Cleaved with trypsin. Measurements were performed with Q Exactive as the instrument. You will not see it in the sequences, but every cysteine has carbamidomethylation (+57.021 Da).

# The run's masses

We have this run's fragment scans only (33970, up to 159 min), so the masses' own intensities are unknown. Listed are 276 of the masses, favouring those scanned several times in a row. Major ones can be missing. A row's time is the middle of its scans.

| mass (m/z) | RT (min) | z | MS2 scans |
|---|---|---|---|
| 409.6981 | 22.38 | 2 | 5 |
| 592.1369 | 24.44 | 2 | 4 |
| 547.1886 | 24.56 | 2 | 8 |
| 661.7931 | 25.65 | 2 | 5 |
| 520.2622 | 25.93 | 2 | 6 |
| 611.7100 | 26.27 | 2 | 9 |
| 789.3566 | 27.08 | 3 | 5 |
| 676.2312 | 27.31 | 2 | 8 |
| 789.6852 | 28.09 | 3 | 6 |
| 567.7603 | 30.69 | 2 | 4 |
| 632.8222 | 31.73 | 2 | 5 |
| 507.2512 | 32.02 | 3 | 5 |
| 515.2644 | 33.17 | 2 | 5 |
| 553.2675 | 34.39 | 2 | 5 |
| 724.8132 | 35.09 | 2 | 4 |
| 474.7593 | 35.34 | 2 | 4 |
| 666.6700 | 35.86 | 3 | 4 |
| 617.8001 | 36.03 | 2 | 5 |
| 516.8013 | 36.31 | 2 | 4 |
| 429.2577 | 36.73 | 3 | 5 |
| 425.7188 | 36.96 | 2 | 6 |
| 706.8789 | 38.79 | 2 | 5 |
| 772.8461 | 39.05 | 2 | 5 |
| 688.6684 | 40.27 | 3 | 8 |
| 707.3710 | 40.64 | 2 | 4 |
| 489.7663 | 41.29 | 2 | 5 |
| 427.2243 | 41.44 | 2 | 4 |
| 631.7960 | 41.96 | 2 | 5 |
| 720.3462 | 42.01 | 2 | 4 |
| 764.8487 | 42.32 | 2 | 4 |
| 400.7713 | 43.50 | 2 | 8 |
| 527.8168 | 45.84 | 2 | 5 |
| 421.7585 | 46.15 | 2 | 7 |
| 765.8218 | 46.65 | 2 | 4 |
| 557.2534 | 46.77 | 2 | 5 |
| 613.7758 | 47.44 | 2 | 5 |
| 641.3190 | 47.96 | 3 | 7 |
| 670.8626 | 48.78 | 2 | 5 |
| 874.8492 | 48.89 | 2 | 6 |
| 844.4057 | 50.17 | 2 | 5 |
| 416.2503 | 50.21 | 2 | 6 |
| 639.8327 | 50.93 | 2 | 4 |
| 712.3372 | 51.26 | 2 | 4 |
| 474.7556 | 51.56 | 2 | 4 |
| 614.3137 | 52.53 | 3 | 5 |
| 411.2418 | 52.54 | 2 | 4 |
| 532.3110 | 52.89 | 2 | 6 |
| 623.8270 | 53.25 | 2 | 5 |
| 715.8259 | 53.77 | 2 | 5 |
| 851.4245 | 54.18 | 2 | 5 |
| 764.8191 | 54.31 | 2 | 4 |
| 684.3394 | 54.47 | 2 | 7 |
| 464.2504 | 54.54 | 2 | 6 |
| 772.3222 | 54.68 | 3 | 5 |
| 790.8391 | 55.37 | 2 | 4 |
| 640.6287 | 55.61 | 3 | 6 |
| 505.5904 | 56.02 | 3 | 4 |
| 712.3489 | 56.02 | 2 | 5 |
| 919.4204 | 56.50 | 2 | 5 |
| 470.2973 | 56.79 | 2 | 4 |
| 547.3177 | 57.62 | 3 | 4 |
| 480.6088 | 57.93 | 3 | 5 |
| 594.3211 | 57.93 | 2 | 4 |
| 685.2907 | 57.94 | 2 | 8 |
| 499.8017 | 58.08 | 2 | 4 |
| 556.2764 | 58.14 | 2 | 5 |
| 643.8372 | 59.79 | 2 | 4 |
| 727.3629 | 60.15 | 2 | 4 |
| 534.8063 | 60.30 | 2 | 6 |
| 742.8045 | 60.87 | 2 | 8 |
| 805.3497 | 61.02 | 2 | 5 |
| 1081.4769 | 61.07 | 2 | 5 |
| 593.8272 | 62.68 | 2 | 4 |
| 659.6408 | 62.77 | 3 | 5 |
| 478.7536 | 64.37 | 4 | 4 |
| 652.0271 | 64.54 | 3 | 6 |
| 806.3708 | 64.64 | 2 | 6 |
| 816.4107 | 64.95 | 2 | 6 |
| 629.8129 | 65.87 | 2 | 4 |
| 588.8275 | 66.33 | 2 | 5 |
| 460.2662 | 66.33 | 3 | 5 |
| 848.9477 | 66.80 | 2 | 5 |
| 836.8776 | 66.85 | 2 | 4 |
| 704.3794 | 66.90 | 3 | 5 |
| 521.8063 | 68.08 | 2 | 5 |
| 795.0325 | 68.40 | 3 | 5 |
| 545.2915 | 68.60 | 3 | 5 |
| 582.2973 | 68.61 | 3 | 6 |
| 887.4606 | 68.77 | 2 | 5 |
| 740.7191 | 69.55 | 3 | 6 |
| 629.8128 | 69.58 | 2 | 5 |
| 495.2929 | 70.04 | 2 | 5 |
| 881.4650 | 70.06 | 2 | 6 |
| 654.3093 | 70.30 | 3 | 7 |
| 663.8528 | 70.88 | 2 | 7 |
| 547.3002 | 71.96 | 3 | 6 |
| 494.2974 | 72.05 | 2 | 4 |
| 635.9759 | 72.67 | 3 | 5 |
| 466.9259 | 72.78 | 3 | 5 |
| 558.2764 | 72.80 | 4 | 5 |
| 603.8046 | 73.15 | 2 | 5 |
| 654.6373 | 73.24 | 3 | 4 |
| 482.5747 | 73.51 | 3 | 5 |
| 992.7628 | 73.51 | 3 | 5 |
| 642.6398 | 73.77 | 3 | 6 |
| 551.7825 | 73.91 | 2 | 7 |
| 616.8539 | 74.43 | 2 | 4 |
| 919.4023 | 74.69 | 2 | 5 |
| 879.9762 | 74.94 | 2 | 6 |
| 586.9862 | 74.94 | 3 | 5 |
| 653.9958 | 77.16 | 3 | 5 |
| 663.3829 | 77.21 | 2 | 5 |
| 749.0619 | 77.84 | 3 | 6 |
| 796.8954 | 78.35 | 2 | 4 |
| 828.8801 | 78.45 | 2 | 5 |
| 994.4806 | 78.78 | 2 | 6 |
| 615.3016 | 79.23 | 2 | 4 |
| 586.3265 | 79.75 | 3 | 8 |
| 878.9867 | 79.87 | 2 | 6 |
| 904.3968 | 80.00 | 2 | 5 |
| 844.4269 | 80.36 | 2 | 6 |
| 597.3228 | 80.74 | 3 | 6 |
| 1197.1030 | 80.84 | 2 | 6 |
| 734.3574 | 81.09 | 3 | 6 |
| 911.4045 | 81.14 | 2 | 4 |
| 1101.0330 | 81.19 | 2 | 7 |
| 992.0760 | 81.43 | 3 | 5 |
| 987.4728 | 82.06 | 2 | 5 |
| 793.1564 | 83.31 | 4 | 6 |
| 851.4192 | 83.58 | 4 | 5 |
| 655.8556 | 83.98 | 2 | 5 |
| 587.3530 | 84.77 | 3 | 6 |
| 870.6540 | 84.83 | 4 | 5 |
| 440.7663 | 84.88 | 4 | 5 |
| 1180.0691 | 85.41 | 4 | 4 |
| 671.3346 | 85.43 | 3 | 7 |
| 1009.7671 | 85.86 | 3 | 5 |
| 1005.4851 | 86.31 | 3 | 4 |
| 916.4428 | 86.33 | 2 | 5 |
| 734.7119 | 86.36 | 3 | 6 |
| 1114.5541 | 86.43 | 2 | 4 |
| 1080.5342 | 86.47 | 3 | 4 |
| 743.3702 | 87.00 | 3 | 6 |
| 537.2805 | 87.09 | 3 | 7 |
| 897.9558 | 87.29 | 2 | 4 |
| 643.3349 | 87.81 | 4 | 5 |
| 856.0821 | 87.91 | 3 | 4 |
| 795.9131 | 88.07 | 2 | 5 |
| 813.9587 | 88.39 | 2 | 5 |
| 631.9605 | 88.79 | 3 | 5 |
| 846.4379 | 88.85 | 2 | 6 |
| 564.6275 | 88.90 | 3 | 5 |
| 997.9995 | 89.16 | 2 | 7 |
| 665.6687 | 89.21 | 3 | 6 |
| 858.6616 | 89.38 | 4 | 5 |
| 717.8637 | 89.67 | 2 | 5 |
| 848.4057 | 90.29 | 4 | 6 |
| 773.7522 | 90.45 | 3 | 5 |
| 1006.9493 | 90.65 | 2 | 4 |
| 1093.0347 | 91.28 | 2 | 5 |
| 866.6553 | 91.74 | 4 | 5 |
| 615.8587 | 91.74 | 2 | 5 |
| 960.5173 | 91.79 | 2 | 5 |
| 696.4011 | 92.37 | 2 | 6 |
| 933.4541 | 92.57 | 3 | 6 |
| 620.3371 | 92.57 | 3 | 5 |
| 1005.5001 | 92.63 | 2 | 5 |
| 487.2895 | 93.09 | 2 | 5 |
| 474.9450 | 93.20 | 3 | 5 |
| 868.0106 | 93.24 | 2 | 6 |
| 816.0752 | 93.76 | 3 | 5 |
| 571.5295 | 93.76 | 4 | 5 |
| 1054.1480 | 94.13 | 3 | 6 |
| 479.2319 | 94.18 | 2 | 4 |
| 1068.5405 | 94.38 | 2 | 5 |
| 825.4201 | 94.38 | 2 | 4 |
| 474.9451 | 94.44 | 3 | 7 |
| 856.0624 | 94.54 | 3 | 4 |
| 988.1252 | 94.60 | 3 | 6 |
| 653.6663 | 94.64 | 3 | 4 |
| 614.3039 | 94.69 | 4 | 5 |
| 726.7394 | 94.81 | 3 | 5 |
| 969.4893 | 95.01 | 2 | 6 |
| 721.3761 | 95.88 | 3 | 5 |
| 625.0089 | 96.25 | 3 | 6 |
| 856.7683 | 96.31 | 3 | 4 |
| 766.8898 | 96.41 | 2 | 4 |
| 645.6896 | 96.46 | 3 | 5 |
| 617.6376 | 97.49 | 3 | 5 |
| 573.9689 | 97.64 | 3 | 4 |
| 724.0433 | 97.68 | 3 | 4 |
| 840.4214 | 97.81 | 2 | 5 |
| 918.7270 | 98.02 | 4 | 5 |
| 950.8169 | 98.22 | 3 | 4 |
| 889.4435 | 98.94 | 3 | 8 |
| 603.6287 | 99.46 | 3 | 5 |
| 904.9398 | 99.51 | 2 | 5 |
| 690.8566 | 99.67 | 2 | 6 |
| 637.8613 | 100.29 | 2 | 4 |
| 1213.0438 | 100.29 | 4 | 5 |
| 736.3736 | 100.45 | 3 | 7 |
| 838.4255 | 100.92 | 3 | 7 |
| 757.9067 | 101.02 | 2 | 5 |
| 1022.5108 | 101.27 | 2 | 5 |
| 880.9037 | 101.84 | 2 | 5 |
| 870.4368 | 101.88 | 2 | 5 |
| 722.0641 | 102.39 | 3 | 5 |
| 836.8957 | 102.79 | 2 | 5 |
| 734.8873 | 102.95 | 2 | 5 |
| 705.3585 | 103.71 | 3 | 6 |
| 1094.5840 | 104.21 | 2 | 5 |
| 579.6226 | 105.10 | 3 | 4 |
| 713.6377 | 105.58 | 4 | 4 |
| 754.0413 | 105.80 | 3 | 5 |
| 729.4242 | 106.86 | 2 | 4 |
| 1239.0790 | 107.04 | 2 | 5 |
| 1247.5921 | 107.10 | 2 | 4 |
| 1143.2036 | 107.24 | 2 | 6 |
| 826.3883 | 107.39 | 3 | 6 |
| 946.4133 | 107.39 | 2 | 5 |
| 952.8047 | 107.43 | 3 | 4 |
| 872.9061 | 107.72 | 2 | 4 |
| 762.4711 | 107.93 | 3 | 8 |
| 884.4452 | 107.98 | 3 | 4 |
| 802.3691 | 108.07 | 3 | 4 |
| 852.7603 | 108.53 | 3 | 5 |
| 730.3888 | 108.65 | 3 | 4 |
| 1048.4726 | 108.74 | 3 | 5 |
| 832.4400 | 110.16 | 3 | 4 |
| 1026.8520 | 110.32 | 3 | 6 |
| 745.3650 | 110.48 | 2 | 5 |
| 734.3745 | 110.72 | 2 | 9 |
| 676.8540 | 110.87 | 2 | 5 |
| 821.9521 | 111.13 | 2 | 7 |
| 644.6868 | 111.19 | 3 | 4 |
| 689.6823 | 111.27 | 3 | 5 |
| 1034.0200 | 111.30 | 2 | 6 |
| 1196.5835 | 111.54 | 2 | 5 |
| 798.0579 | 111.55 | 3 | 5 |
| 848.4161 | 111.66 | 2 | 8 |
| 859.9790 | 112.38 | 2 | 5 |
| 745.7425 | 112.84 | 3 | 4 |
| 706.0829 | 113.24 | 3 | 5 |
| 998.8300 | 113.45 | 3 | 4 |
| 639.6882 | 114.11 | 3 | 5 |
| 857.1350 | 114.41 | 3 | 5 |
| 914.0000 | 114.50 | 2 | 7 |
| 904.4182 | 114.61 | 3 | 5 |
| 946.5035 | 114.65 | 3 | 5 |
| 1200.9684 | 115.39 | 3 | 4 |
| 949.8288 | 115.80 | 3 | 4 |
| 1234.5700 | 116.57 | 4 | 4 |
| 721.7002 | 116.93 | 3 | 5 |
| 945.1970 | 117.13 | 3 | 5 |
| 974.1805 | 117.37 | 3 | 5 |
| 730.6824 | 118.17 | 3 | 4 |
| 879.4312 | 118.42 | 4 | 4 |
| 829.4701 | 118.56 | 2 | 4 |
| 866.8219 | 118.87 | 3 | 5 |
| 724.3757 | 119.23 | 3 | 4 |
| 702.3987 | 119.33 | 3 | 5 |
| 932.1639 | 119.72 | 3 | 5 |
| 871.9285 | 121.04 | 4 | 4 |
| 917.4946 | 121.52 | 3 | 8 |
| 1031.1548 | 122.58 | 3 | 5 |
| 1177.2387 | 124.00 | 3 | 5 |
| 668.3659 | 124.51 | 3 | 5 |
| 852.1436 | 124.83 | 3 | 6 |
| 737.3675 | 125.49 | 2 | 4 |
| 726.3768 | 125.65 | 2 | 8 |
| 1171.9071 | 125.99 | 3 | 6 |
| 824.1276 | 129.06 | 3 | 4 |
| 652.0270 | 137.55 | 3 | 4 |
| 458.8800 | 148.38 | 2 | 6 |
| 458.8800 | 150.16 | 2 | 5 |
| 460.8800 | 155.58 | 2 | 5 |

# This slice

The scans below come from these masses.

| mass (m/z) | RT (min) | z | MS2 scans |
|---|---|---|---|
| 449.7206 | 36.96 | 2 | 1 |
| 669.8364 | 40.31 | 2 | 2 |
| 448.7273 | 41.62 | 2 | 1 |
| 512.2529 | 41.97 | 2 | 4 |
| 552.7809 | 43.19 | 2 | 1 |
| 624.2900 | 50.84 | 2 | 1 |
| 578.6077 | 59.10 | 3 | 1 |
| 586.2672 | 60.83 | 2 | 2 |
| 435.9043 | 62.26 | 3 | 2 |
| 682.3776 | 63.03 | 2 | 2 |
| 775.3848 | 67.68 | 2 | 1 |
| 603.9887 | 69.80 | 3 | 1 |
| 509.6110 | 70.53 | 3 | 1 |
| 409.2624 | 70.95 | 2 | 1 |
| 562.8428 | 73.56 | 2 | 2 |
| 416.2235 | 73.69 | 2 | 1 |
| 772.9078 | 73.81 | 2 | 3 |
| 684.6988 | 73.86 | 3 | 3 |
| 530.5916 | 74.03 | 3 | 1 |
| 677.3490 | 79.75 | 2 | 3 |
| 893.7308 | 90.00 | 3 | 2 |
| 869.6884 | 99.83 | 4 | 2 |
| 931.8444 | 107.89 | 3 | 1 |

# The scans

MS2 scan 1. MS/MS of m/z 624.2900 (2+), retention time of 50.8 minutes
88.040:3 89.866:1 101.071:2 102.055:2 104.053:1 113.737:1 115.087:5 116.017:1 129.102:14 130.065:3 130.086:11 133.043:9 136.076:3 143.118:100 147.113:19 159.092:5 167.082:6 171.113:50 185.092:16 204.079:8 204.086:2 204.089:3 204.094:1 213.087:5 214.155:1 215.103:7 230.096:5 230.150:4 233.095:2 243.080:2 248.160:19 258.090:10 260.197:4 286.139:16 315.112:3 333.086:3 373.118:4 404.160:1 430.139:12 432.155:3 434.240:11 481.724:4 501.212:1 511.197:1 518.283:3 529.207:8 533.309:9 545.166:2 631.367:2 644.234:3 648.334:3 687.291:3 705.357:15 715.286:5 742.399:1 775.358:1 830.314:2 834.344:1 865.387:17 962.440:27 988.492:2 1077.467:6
Ion assignments:
147.11,y1 +K
248.16,y2 +T
434.24,y3 +W
533.31,y4 +V
648.33,y5 +D
705.36,y6 +G
865.39,y7 +C
962.44,y8 +P
481.72,y8^2+
1077.47,y9 +D
171.11,b2 +AV
286.14,b3 +D
129.10,y1-H2O
130.09,y1-NH3
230.15,y2-H2O
143.12,a2
185.09,internal-DP-CO
213.09,internal-DP
215.10,internal-VD
230.10,internal-PC-CO
258.09,internal-PC
315.11,internal-PCG
333.09,internal-CGD
373.12,internal-DPC
430.14,internal-DPCG
432.16,internal-CGDV
529.21,internal-PCGDV
715.29,internal-PCGDVW
88.04,immonium D
133.04,immonium C(cam)
159.09,immonium W
Candidate: AVDPCGDVWTK - near certain, 99%

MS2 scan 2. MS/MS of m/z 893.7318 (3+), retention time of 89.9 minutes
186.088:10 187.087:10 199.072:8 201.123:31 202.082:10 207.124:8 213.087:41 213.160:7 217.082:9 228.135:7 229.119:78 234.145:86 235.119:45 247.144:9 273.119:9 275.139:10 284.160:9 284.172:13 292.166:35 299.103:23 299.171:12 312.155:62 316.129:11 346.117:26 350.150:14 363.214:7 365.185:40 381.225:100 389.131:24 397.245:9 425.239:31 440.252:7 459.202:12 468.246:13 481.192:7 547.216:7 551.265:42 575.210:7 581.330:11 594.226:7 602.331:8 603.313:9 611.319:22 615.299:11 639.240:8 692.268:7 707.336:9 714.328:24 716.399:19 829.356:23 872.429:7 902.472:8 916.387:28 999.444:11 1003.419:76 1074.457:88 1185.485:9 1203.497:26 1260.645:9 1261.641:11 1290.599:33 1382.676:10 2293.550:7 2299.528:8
Ion assignments: none made
Candidate: unidentified

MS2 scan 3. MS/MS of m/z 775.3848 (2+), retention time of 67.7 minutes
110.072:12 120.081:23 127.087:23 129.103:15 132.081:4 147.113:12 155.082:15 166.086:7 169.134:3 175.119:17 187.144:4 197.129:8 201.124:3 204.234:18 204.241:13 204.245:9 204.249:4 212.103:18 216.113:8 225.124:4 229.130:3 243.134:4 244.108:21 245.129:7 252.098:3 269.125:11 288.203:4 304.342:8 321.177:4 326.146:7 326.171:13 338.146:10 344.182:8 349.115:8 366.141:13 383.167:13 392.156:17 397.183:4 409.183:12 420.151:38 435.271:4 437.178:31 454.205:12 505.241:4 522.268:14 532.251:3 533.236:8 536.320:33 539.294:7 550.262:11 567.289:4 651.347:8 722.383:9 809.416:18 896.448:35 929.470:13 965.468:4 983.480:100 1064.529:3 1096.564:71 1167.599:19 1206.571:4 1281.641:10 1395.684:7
Ion assignments:
175.12,y1 +R
288.20,y2 +L
435.27,y3 +F
536.32,y4 +T
651.35,y5 +D
722.38,y6 +A
809.42,y7 +S
896.45,y8 +S
983.48,y9 +S
1096.56,y10 +L
1167.60,y11 +A
1281.64,y12 +N
1395.68,y13 +N
155.08,b2 +GP
269.13,b3 +N
383.17,b4 +N
454.21,b5 +A
567.29,b6 +L
965.47,y9-H2O
252.10,b3-NH3
366.14,b4-NH3
437.18,b5-NH3
550.26,b6-NH3
127.09,a2
539.29,a6
201.12,internal-LS
212.10,internal-PN
326.15,internal-PNN
397.18,internal-PNNA
120.08,immonium F
Candidate: GPNNALSSSADTFLR - likely, 75%; or anything else - long shot, 25%

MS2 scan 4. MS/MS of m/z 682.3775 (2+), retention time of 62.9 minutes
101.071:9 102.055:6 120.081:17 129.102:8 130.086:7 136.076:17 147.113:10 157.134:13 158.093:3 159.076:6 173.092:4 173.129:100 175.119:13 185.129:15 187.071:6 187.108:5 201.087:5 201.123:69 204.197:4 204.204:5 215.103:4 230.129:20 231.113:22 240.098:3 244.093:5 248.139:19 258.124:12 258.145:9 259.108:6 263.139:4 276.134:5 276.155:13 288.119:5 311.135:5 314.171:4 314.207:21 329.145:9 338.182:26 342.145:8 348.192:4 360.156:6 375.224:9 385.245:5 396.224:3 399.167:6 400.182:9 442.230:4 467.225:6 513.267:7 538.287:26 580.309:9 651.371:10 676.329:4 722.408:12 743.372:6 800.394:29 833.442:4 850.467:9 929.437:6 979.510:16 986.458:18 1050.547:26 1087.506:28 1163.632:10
Ion assignments:
147.11,y1 +K
276.16,y2 +E
375.22,y3 +V
538.29,y4 +Y
651.37,y5 +I
722.41,y6 +A
850.47,y7 +Q
979.51,y8 +E
1050.55,y9 +A
1163.63,y10 +I
201.12,b2 +SI
314.21,b3 +I
385.25,b4 +A
129.10,y1-H2O
130.09,y1-NH3
258.15,y2-H2O
833.44,y7-NH3
173.13,a2
157.13,internal-IA-CO
173.09,internal-AE-CO
185.13,internal-IA
201.09,internal-AE
263.14,internal-YV
311.14,internal-AEQ-H2O
314.17,internal-IAE
329.15,internal-AEQ
348.19,internal-AIY
400.18,internal-AEQA
442.23,internal-IAEQ
101.07,immonium Q
102.06,immonium E
136.08,immonium Y
Candidate: SIIAEQAIYVEK - near certain, 99%
Likely co-fragmented peptide: QFTGEGYLEYR [z=2] - y1 175.12, b2 276.13, y2 338.18, y3 467.23, y4 580.31, y5 743.37, y6 800.39, y7 929.44, y8 986.46, y9 1087.51

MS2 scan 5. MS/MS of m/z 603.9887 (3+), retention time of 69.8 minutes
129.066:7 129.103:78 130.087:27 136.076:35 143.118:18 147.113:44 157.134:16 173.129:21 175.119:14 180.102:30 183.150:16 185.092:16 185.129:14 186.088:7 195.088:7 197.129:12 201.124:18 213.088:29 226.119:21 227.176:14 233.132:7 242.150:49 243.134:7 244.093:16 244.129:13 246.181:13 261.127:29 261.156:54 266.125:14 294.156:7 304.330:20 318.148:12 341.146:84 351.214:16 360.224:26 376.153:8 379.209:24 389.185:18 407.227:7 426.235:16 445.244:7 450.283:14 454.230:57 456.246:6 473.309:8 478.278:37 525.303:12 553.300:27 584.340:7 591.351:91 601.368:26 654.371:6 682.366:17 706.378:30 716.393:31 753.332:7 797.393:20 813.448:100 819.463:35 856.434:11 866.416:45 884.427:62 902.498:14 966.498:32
Ion assignments:
147.11,y1 +K
261.16,y2 +N
360.22,y3 +V
473.31,y4 +L
601.37,y5 +Q
716.39,y6 +D
813.45,y7 +P
407.23,y7^2+
185.13,b2 +LA
242.15,b3 +G
379.21,b4 +H
478.28,b5 +V
682.37,b7 +GF
797.39,b8 +D
884.43,b9 +S
129.10,y1-H2O
130.09,y1-NH3
244.13,y2-NH3
584.34,y5-NH3
866.42,b9-H2O
157.13,a2
351.21,a4
450.28,a5
654.37,a7
856.43,a9
266.13,internal-AGH
294.16,internal-GHV
341.15,internal-PDQ
454.23,internal-LPDQ
456.25,internal-DQLV
553.30,internal-PDQLV
Candidate: LAGHVGFDSLPDQLVNK - near certain, 99%
Likely co-fragmented peptide: AGIM[+15.9949]LDPTFVK [z=2] - b2 129.07, y2 246.18, b4 389.19, y5 591.35, y6 706.38, y7 819.46, y8 966.50

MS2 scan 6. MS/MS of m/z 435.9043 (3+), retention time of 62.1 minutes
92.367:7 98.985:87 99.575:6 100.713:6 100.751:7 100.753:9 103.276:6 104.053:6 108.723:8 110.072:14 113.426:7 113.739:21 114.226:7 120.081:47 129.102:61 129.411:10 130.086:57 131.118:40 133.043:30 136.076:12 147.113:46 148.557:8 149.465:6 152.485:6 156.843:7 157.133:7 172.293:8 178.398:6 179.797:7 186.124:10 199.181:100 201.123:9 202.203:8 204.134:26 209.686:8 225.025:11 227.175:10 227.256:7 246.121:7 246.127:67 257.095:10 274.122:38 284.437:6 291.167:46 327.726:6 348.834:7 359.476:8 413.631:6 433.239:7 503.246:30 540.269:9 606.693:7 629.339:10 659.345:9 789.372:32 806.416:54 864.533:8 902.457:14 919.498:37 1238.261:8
Ion assignments:
147.11,y1 +K
204.13,y2 +G
291.17,y3 +S
503.25,y5 +PD
659.35,y6 +R
806.42,y7 +F
919.50,y8 +L
540.27,y9^2+ +C
227.18,b2 +IL
129.10,y1-H2O
130.09,y1-NH3
186.12,y2-H2O
199.18,a2
246.13,internal-LC-CO
274.12,internal-LC
120.08,immonium F
133.04,immonium C(cam)
Candidate: ILCLFRPDSGK - near certain, 99%

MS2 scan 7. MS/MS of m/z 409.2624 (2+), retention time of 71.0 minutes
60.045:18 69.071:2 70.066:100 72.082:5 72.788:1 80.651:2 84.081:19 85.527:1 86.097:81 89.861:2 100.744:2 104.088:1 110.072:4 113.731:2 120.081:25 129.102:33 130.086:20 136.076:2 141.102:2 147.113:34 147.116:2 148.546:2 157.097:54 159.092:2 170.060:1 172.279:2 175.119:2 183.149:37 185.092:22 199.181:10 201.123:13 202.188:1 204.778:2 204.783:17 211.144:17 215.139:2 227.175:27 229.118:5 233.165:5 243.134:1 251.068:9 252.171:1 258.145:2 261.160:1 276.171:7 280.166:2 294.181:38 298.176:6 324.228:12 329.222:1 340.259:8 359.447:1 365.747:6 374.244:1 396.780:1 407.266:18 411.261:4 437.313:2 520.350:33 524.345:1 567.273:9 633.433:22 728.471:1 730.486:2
Ion assignments:
147.11,y1 +K
294.18,y2 +F
407.27,y3 +L
520.35,y4 +L
633.43,y5 +I
730.49,y6 +P
365.75,y6^2+
185.09,b2 +SP
298.18,b3 +I
411.26,b4 +L
524.35,b5 +L
129.10,y1-H2O
130.09,y1-NH3
276.17,y2-H2O
280.17,b3-H2O
60.05,a1
157.10,a2
183.15,internal-PI-CO
199.18,internal-IL-CO
211.14,internal-PI
227.18,internal-IL
233.17,internal-LF-CO
261.16,internal-LF
324.23,internal-PIL
340.26,internal-ILL
374.24,internal-LLF
437.31,internal-PILL
70.07,immonium P
84.08,immonium K-NH3
86.10,immonium L/I
120.08,immonium F
Candidate: SPILLFK - near certain, 99%

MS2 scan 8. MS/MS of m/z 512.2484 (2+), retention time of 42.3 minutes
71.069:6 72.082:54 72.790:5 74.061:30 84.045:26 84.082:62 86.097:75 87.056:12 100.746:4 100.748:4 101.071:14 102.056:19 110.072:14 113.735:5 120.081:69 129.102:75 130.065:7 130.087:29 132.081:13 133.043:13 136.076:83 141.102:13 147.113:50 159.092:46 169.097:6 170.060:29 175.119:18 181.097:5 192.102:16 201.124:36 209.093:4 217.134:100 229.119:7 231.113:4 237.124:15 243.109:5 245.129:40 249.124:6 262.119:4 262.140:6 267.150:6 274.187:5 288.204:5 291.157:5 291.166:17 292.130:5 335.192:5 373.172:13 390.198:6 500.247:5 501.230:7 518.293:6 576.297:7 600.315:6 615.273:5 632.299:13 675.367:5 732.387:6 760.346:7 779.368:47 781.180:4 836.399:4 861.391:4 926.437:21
Ion assignments:
147.11,y1 +K
262.14,y2 +D
390.20,y3 +Q
632.30,y5 +NQ
779.37,y6 +F
926.44,y7 +F
245.13,b2 +PF
129.10,y1-H2O
130.09,y1-NH3
373.17,y3-NH3
500.25,y4-H2O
501.23,y4-NH3
615.27,y5-NH3
217.13,a2
84.05,immonium Q-NH3
84.08,immonium K-NH3
87.06,immonium N
101.07,immonium Q
120.08,immonium F
Candidate: PFFNQQDK - near certain, 99%

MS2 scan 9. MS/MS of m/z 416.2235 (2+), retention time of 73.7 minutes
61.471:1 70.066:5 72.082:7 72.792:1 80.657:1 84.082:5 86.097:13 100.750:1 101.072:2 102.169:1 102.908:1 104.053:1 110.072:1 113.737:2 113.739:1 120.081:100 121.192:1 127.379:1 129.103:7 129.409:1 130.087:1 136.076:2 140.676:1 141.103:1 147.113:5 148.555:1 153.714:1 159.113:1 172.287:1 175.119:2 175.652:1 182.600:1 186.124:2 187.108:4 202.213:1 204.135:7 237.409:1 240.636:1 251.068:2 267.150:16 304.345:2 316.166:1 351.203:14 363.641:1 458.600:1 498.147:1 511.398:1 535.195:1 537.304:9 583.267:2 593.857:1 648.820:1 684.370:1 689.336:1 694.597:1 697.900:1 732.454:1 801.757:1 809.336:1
Ion assignments:
147.11,y1 +K
204.14,y2 +G
351.20,y3 +F
537.30,y5 +SV
684.37,y6 +F
129.10,y1-H2O
130.09,y1-NH3
186.12,y2-H2O
187.11,y2-NH3
267.15,a2
72.08,immonium V
84.08,immonium K-NH3
120.08,immonium F
Candidate: FFSVFGK - near certain, 98%

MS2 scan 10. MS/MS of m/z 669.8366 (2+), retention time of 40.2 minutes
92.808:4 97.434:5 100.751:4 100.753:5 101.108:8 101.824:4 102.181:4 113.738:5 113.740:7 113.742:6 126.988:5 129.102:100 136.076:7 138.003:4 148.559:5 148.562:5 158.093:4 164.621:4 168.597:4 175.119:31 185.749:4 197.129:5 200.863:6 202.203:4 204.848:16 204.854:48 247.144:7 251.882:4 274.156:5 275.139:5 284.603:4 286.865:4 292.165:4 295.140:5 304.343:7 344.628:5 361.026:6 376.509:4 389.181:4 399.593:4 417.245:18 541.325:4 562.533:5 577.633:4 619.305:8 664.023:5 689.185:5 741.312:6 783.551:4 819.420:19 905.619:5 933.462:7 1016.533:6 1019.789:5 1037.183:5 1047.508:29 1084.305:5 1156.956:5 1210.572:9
Ion assignments:
175.12,y1 +R
417.25,y3 +IE
619.31,y5 +SD
819.42,y7 +SL
933.46,y8 +N
1047.51,y9 +N
1210.57,y10 +Y
292.17,b2 +KY
158.09,y1-NH3
274.16,b2-H2O
275.14,b2-NH3
389.18,b3-NH3
295.14,b5-H2O^2+
101.11,a1
136.08,immonium Y
Candidate: KYNNSLSDIER - near certain, 99%

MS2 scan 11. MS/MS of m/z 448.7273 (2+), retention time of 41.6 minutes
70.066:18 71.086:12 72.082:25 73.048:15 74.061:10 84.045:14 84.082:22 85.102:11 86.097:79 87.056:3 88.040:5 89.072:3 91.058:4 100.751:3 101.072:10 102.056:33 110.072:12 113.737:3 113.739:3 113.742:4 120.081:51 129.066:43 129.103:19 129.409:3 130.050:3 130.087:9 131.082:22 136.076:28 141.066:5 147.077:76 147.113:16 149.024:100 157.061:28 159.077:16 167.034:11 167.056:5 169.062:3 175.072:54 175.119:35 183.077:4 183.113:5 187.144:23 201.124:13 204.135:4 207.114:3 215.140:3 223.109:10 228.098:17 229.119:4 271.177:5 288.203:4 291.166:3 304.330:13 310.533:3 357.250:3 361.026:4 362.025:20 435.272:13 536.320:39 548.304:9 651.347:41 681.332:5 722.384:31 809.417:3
Ion assignments:
175.12,y1 +R
288.20,y2 +I
435.27,y3 +F
536.32,y4 +T
651.35,y5 +D
722.38,y6 +A
809.42,y7 +S
175.07,b2 +SS
271.18,y2-NH3
157.06,b2-H2O
228.10,b3-H2O
147.08,a2
131.08,internal-SA-CO
141.07,internal-SA-H2O
159.08,internal-SA
74.06,immonium T
86.10,immonium L/I
88.04,immonium D
120.08,immonium F
Candidate: SSADTFIR - toss-up, 50%; or SSADTFLR - toss-up, 50%

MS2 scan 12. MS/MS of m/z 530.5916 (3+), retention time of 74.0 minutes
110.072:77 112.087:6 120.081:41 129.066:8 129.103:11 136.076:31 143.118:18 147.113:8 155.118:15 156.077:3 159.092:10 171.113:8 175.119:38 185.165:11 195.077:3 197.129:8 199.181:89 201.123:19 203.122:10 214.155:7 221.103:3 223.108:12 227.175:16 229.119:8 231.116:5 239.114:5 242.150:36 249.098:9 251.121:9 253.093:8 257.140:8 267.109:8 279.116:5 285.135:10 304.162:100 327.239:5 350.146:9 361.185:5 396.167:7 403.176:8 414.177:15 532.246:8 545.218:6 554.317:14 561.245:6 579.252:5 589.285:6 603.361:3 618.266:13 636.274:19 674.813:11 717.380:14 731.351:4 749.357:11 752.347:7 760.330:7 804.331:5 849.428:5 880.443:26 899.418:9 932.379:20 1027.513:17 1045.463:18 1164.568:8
Ion assignments:
175.12,y1 +R
304.16,y2 +E
532.25,y8^2+
618.27,y10^2+ +GD
674.81,y11^2+ +L
731.35,y12^2+ +I
129.07,b2 +AG
242.15,b3 +I
804.33,y6-NH3
214.16,a3
403.18,internal-DMR
112.09,immonium R-NH3
Candidate: AGILGDLEDMRDER - very likely, 90%

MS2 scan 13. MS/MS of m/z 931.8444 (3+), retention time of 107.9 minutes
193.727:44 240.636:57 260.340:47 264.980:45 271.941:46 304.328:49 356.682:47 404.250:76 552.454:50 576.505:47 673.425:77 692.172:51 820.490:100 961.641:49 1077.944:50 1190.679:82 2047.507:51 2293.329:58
Ion assignments:
404.25,y4
673.43,y7 +GVI
820.49,y8 +F
1190.68,y11 +QEL
Candidate: ITVSNLHPAVTQQDVQELFGVIGSLK - toss-up, 60%; or anything else - toss-up, 40%

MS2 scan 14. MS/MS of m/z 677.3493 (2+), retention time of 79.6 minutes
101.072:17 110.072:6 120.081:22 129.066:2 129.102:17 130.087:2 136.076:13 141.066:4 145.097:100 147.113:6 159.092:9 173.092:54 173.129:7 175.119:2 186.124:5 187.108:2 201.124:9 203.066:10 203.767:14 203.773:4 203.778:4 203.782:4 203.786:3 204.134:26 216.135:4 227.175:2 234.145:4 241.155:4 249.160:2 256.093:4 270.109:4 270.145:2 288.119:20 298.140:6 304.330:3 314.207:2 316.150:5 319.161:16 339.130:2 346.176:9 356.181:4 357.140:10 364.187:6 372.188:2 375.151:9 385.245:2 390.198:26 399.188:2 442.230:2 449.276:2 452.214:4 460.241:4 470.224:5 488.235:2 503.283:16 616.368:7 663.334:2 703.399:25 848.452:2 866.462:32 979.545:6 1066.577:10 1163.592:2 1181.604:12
Ion assignments:
147.11,y1 +K
204.13,y2 +G
319.16,y3 +D
390.20,y4 +A
503.28,y5 +I
616.37,y6 +L
703.40,y7 +S
866.46,y8 +Y
979.55,y9 +L
1066.58,y10 +S
1181.60,y11 +D
173.09,b2 +TA
288.12,b3 +D
375.15,b4 +S
488.24,b5 +L
129.10,y1-H2O
130.09,y1-NH3
186.12,y2-H2O
187.11,y2-NH3
372.19,y4-H2O
848.45,y8-H2O
1163.59,y11-H2O
270.11,b3-H2O
357.14,b4-H2O
470.22,b5-H2O
145.10,a2
460.24,a5
173.13,internal-SL-CO
201.12,internal-SL
203.07,internal-DS
227.18,internal-LI
298.14,internal-DSL-H2O
314.21,internal-SLI
316.15,internal-DSL
346.18,internal-SLY-H2O
364.19,internal-SLY
385.25,internal-SLIA
136.08,immonium Y
Candidate: TADSLYSLIADGK - near certain, 99%

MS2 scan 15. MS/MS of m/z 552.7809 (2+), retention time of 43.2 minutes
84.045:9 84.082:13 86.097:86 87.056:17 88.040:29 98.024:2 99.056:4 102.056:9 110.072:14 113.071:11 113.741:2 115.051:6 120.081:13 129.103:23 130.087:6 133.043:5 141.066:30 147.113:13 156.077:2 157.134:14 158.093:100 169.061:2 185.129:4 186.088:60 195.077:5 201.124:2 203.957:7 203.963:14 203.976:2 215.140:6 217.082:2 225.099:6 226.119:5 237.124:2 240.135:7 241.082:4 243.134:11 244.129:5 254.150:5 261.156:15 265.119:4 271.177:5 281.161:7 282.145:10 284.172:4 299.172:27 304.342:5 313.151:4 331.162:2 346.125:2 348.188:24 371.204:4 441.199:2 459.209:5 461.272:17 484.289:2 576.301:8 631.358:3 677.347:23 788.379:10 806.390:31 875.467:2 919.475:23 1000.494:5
Ion assignments:
147.11,y1 +K
261.16,y2 +N
348.19,y3 +S
461.27,y4 +L
576.30,y5 +D
677.35,y6 +T
806.39,y7 +E
919.48,y8 +L
186.09,b2 +NA
299.17,b3 +L
129.10,y1-H2O
130.09,y1-NH3
244.13,y2-NH3
331.16,y3-NH3
788.38,y7-H2O
169.06,b2-NH3
281.16,b3-H2O
282.15,b3-NH3
87.06,a1
158.09,a2
271.18,a3
157.13,internal-AL-CO
185.13,internal-AL
201.12,internal-LS
215.14,internal-LE-CO
217.08,internal-TD
243.13,internal-LE
346.13,internal-ETD
459.21,internal-LETD
84.05,immonium E-H2O
84.08,immonium K-NH3
86.10,immonium L/I
88.04,immonium D
102.06,immonium E
Candidate: NALETDLSNK - near certain, 99%

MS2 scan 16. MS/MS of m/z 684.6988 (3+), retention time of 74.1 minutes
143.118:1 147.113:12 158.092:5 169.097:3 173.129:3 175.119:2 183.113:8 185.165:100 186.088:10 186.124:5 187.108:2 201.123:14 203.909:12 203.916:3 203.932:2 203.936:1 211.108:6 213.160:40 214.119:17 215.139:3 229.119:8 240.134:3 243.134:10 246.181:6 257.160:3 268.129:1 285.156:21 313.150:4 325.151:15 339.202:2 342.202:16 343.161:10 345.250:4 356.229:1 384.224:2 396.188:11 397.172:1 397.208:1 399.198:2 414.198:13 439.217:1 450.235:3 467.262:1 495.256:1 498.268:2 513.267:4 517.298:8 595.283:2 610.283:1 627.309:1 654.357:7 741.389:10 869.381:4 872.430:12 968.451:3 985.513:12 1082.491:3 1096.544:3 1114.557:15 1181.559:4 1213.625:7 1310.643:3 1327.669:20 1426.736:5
Ion assignments:
147.11,y1 +K
246.18,y2 +V
345.25,y3 +V
173.13,y3^2+
517.30,y5 +GD
654.36,y6 +H
741.39,y7 +S
872.43,y8 +M
985.51,y9 +L
1114.56,y10 +E
1213.63,y11 +V
1327.67,y12 +N
1426.74,y13 +V
213.16,b2 +VI
342.20,b3 +E
1096.54,y10-H2O
1310.64,y12-NH3
185.17,a2
158.09,internal-NA-CO
186.09,internal-NA
186.12,internal-VN-CO
201.12,internal-EV-CO
211.11,internal-EV-H2O
214.12,internal-VN
215.14,internal-IE-CO
229.12,internal-EV
243.13,internal-IE
285.16,internal-VNA
325.15,internal-EVN-H2O
343.16,internal-EVN
384.22,internal-VNAV
399.20,internal-NAVN
414.20,internal-EVNA
Candidate: VIEVNAVNVELMSHGDVVK - near certain, 99%

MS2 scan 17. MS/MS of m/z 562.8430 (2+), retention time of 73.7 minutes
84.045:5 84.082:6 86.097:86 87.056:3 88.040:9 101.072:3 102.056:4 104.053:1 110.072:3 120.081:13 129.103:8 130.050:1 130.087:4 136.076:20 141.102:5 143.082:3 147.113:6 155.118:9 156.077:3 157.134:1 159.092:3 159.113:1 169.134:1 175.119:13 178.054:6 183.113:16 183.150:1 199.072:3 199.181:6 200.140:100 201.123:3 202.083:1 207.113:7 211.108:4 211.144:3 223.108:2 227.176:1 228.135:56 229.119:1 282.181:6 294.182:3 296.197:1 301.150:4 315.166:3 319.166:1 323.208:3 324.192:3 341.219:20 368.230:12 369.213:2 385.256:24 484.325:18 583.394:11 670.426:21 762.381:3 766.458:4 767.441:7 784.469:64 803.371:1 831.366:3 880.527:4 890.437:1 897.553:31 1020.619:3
Ion assignments:
175.12,y1 +R
385.26,y3 +PL
484.33,y4 +V
583.39,y5 +V
670.43,y6 +S
784.47,y7 +N
897.55,y8 +I
228.14,b2 +NL
341.22,b3 +I
368.23,y3-NH3
766.46,y7-H2O
767.44,y7-NH3
880.53,y8-NH3
211.11,b2-NH3
323.21,b3-H2O
324.19,b3-NH3
87.06,a1
200.14,a2
183.15,internal-PL-CO
199.18,internal-LI-CO
202.08,internal-NS
211.14,internal-PL
227.18,internal-LI
296.20,internal-VVP
301.15,internal-NSV
315.17,internal-INS
86.10,immonium L/I
Candidate: NLINSVVPLR - near certain, 99%

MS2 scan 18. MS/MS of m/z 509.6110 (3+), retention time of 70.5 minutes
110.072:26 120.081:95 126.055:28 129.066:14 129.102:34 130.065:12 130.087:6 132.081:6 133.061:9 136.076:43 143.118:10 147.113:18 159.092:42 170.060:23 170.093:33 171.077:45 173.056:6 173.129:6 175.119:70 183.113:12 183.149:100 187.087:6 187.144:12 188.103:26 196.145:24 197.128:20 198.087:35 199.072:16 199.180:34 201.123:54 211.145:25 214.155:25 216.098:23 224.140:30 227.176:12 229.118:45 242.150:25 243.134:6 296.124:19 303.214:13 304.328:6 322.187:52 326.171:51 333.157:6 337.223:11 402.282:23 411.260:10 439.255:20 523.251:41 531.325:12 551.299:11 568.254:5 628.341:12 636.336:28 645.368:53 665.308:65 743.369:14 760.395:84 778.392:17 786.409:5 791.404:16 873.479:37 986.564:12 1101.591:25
Ion assignments:
175.12,y1 +R
303.21,y2 +K
402.28,y3 +V
531.33,y4 +E
645.37,y5 +N
760.40,y6 +D
873.48,y7 +I
986.56,y8 +L
1101.59,y9 +D
551.30,y9^2+
216.10,b2 +QS
628.34,y5-NH3
743.37,y6-NH3
198.09,b2-H2O
199.07,b2-NH3
296.12,b3-NH3
523.25,b5-H2O
636.34,b6-H2O
188.10,a2
326.17,internal-PID
439.26,internal-PIDL
Candidate: QSPIDLIDNEVKR - near certain, 99%

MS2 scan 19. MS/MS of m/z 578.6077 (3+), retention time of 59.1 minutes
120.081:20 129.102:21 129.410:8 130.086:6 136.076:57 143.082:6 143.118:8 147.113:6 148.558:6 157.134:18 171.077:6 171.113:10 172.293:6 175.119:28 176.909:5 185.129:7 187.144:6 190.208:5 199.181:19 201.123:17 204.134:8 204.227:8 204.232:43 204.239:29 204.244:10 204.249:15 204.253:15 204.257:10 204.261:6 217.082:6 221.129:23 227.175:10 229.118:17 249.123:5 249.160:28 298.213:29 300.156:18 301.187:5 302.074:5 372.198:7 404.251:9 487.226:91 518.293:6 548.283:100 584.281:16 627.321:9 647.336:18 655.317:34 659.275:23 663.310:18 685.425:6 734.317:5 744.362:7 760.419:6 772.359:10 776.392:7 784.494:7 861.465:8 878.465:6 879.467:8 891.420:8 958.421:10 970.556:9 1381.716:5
Ion assignments:
175.12,y1 +R
548.28,y4 +PFE
663.31,y5 +D
776.39,y6 +L
891.42,y7 +D
372.20,b3 +RSQ
487.23,b4 +D
584.28,b5 +P
655.32,b6 +A
958.42,b9 +STD
627.32,a6
120.08,immonium F
Candidate: RSQDPASTDLDPFER - near certain, 99%

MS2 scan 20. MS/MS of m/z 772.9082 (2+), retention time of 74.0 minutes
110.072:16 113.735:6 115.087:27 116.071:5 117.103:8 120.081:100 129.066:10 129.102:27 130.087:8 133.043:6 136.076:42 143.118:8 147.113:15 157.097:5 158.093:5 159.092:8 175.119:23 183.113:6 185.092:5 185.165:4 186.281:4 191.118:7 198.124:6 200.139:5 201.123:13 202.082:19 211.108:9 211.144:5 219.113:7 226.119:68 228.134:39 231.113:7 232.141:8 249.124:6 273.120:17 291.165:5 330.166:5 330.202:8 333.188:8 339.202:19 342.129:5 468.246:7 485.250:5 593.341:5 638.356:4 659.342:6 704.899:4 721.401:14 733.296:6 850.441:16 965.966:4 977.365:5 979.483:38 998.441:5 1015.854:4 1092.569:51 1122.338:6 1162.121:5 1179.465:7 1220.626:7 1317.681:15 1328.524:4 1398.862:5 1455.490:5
Ion assignments:
175.12,y1 +R
232.14,y2 +G
333.19,y3 +T
593.34,y5 +FL
721.40,y6 +Q
850.44,y7 +E
979.48,y8 +E
1092.57,y9 +L
1220.63,y10 +Q
1317.68,y11 +P
659.34,y11^2+
228.13,b2 +LN
158.09,y1-NH3
211.11,b2-NH3
200.14,a2
198.12,internal-PQ-CO
226.12,internal-PQ
339.20,internal-PQL
468.25,internal-PQLE
120.08,immonium F
Candidate: LNPQLEEQFLTGR - near certain, 99%

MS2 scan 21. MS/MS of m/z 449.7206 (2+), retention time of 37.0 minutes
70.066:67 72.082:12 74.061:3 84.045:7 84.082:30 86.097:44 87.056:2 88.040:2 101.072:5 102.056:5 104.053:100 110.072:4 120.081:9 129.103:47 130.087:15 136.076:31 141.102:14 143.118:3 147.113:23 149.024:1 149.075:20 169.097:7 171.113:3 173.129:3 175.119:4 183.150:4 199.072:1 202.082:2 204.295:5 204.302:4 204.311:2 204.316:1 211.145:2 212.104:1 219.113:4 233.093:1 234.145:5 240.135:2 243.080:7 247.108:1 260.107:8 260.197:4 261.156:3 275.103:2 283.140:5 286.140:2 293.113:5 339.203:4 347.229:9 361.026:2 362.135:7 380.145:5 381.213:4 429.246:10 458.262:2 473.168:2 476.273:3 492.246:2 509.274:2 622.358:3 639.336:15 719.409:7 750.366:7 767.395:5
Ion assignments:
147.11,y1 +K
260.20,y2 +I
347.23,y3 +S
476.27,y4 +E
639.34,y5 +Y
767.40,y6 +Q
260.11,b2 +MQ
129.10,y1-H2O
130.09,y1-NH3
458.26,y4-H2O
750.37,y6-NH3
243.08,b2-NH3
275.10,internal-YE-H2O
293.11,internal-YE
362.14,internal-YES-H2O
380.15,internal-YES
84.05,immonium E-H2O
84.08,immonium K-NH3
86.10,immonium L/I
101.07,immonium Q
102.06,immonium E
104.05,immonium M
136.08,immonium Y
Candidate: MQYESIK - near certain, 99%

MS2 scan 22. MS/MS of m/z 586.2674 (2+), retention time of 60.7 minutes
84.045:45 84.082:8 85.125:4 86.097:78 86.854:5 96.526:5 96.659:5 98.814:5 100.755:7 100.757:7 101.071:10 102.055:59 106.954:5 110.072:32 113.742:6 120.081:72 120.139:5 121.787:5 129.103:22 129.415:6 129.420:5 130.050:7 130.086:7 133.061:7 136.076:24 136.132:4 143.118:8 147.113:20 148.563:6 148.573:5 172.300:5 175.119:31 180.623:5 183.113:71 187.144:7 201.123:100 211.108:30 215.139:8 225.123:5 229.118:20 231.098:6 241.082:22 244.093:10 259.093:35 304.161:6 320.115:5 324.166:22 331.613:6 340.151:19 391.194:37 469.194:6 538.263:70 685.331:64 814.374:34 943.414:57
Ion assignments:
175.12,y1 +R
304.16,y2 +E
391.19,y3 +S
538.26,y4 +F
685.33,y5 +F
814.37,y6 +E
943.41,y7 +E
229.12,b2 +EV
211.11,b2-H2O
340.15,b3-H2O
469.19,b4-H2O
102.06,a1
201.12,a2
231.10,internal-EE-CO
241.08,internal-EE-H2O
259.09,internal-EE
84.05,immonium E-H2O
120.08,immonium F
Candidate: EVEEFFSER - near certain, 99%

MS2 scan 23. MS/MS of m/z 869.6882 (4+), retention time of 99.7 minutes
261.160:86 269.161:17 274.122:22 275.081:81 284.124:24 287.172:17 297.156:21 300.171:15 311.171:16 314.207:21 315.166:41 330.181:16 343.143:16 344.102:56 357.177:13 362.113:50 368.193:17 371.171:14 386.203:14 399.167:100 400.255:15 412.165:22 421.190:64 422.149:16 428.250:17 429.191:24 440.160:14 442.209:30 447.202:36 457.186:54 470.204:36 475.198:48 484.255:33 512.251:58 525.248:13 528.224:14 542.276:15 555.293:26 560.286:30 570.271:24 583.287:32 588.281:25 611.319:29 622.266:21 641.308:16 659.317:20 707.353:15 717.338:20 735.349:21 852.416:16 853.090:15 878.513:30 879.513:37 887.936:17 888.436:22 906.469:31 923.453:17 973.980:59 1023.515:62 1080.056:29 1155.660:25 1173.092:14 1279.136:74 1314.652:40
Ion assignments:
906.47,y8
852.42,y15^2+
887.94,y16^2+ +A
923.45,y17^2+ +A
973.98,y18^2+ +T
1023.52,y19^2+ +V
1080.06,y20^2+ +I
1173.09,y21^2+ +W
1279.14,y23^2+ +PD
853.09,y23^3+
1314.65,y24^2+ +A
261.16,b2 +FI
421.19,b3 +C
622.27,b6 +GGS
735.35,b7 +L
717.34,b7-H2O
707.35,a7
275.08,internal-CGG
284.12,internal-APD
314.21,internal-SLI
315.17,internal-GGSL
362.11,internal-CGGS
399.17,internal-PDW
470.20,internal-APDW
512.25,internal-PDWI
611.32,internal-PDWIV
888.44,y16^2+ isotope
Candidate: FICGGSLIAPDWIVTAAHCVASSRPPSSYSIR - very likely, 90%

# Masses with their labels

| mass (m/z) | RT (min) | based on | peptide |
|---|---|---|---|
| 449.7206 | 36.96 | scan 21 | MQYESIK |
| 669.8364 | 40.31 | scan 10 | KYNNSLSDIER |
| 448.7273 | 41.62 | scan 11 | SSADTFIR (I or L uncertain) |
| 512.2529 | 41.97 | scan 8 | PFFNQQDK |
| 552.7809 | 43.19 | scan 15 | NALETDLSNK |
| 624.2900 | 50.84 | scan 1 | AVDPCGDVWTK |
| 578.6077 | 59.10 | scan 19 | RSQDPASTDLDPFER |
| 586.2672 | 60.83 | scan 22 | EVEEFFSER |
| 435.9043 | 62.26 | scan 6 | ILCLFRPDSGK |
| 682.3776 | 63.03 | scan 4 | SIIAEQAIYVEK |
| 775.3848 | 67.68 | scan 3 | GPNNALSSSADTFLR (uncertain) |
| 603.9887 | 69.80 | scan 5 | LAGHVGFDSLPDQLVNK |
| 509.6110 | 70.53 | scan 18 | QSPIDLIDNEVKR |
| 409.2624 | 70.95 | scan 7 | SPILLFK |
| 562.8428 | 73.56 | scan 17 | NLINSVVPLR |
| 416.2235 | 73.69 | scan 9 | FFSVFGK |
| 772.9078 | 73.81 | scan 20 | LNPQLEEQFLTGR |
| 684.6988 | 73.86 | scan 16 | VIEVNAVNVELMSHGDVVK |
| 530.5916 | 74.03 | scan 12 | AGILGDLEDMRDER |
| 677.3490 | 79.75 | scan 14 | TADSLYSLIADGK |
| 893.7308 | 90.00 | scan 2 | unknown |
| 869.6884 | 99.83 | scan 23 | FICGGSLIAPDWIVTAAHCVASSRPPSSYSIR |
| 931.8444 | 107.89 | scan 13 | ITVSNLHPAVTQQDVQELFGVIGSLK (uncertain) |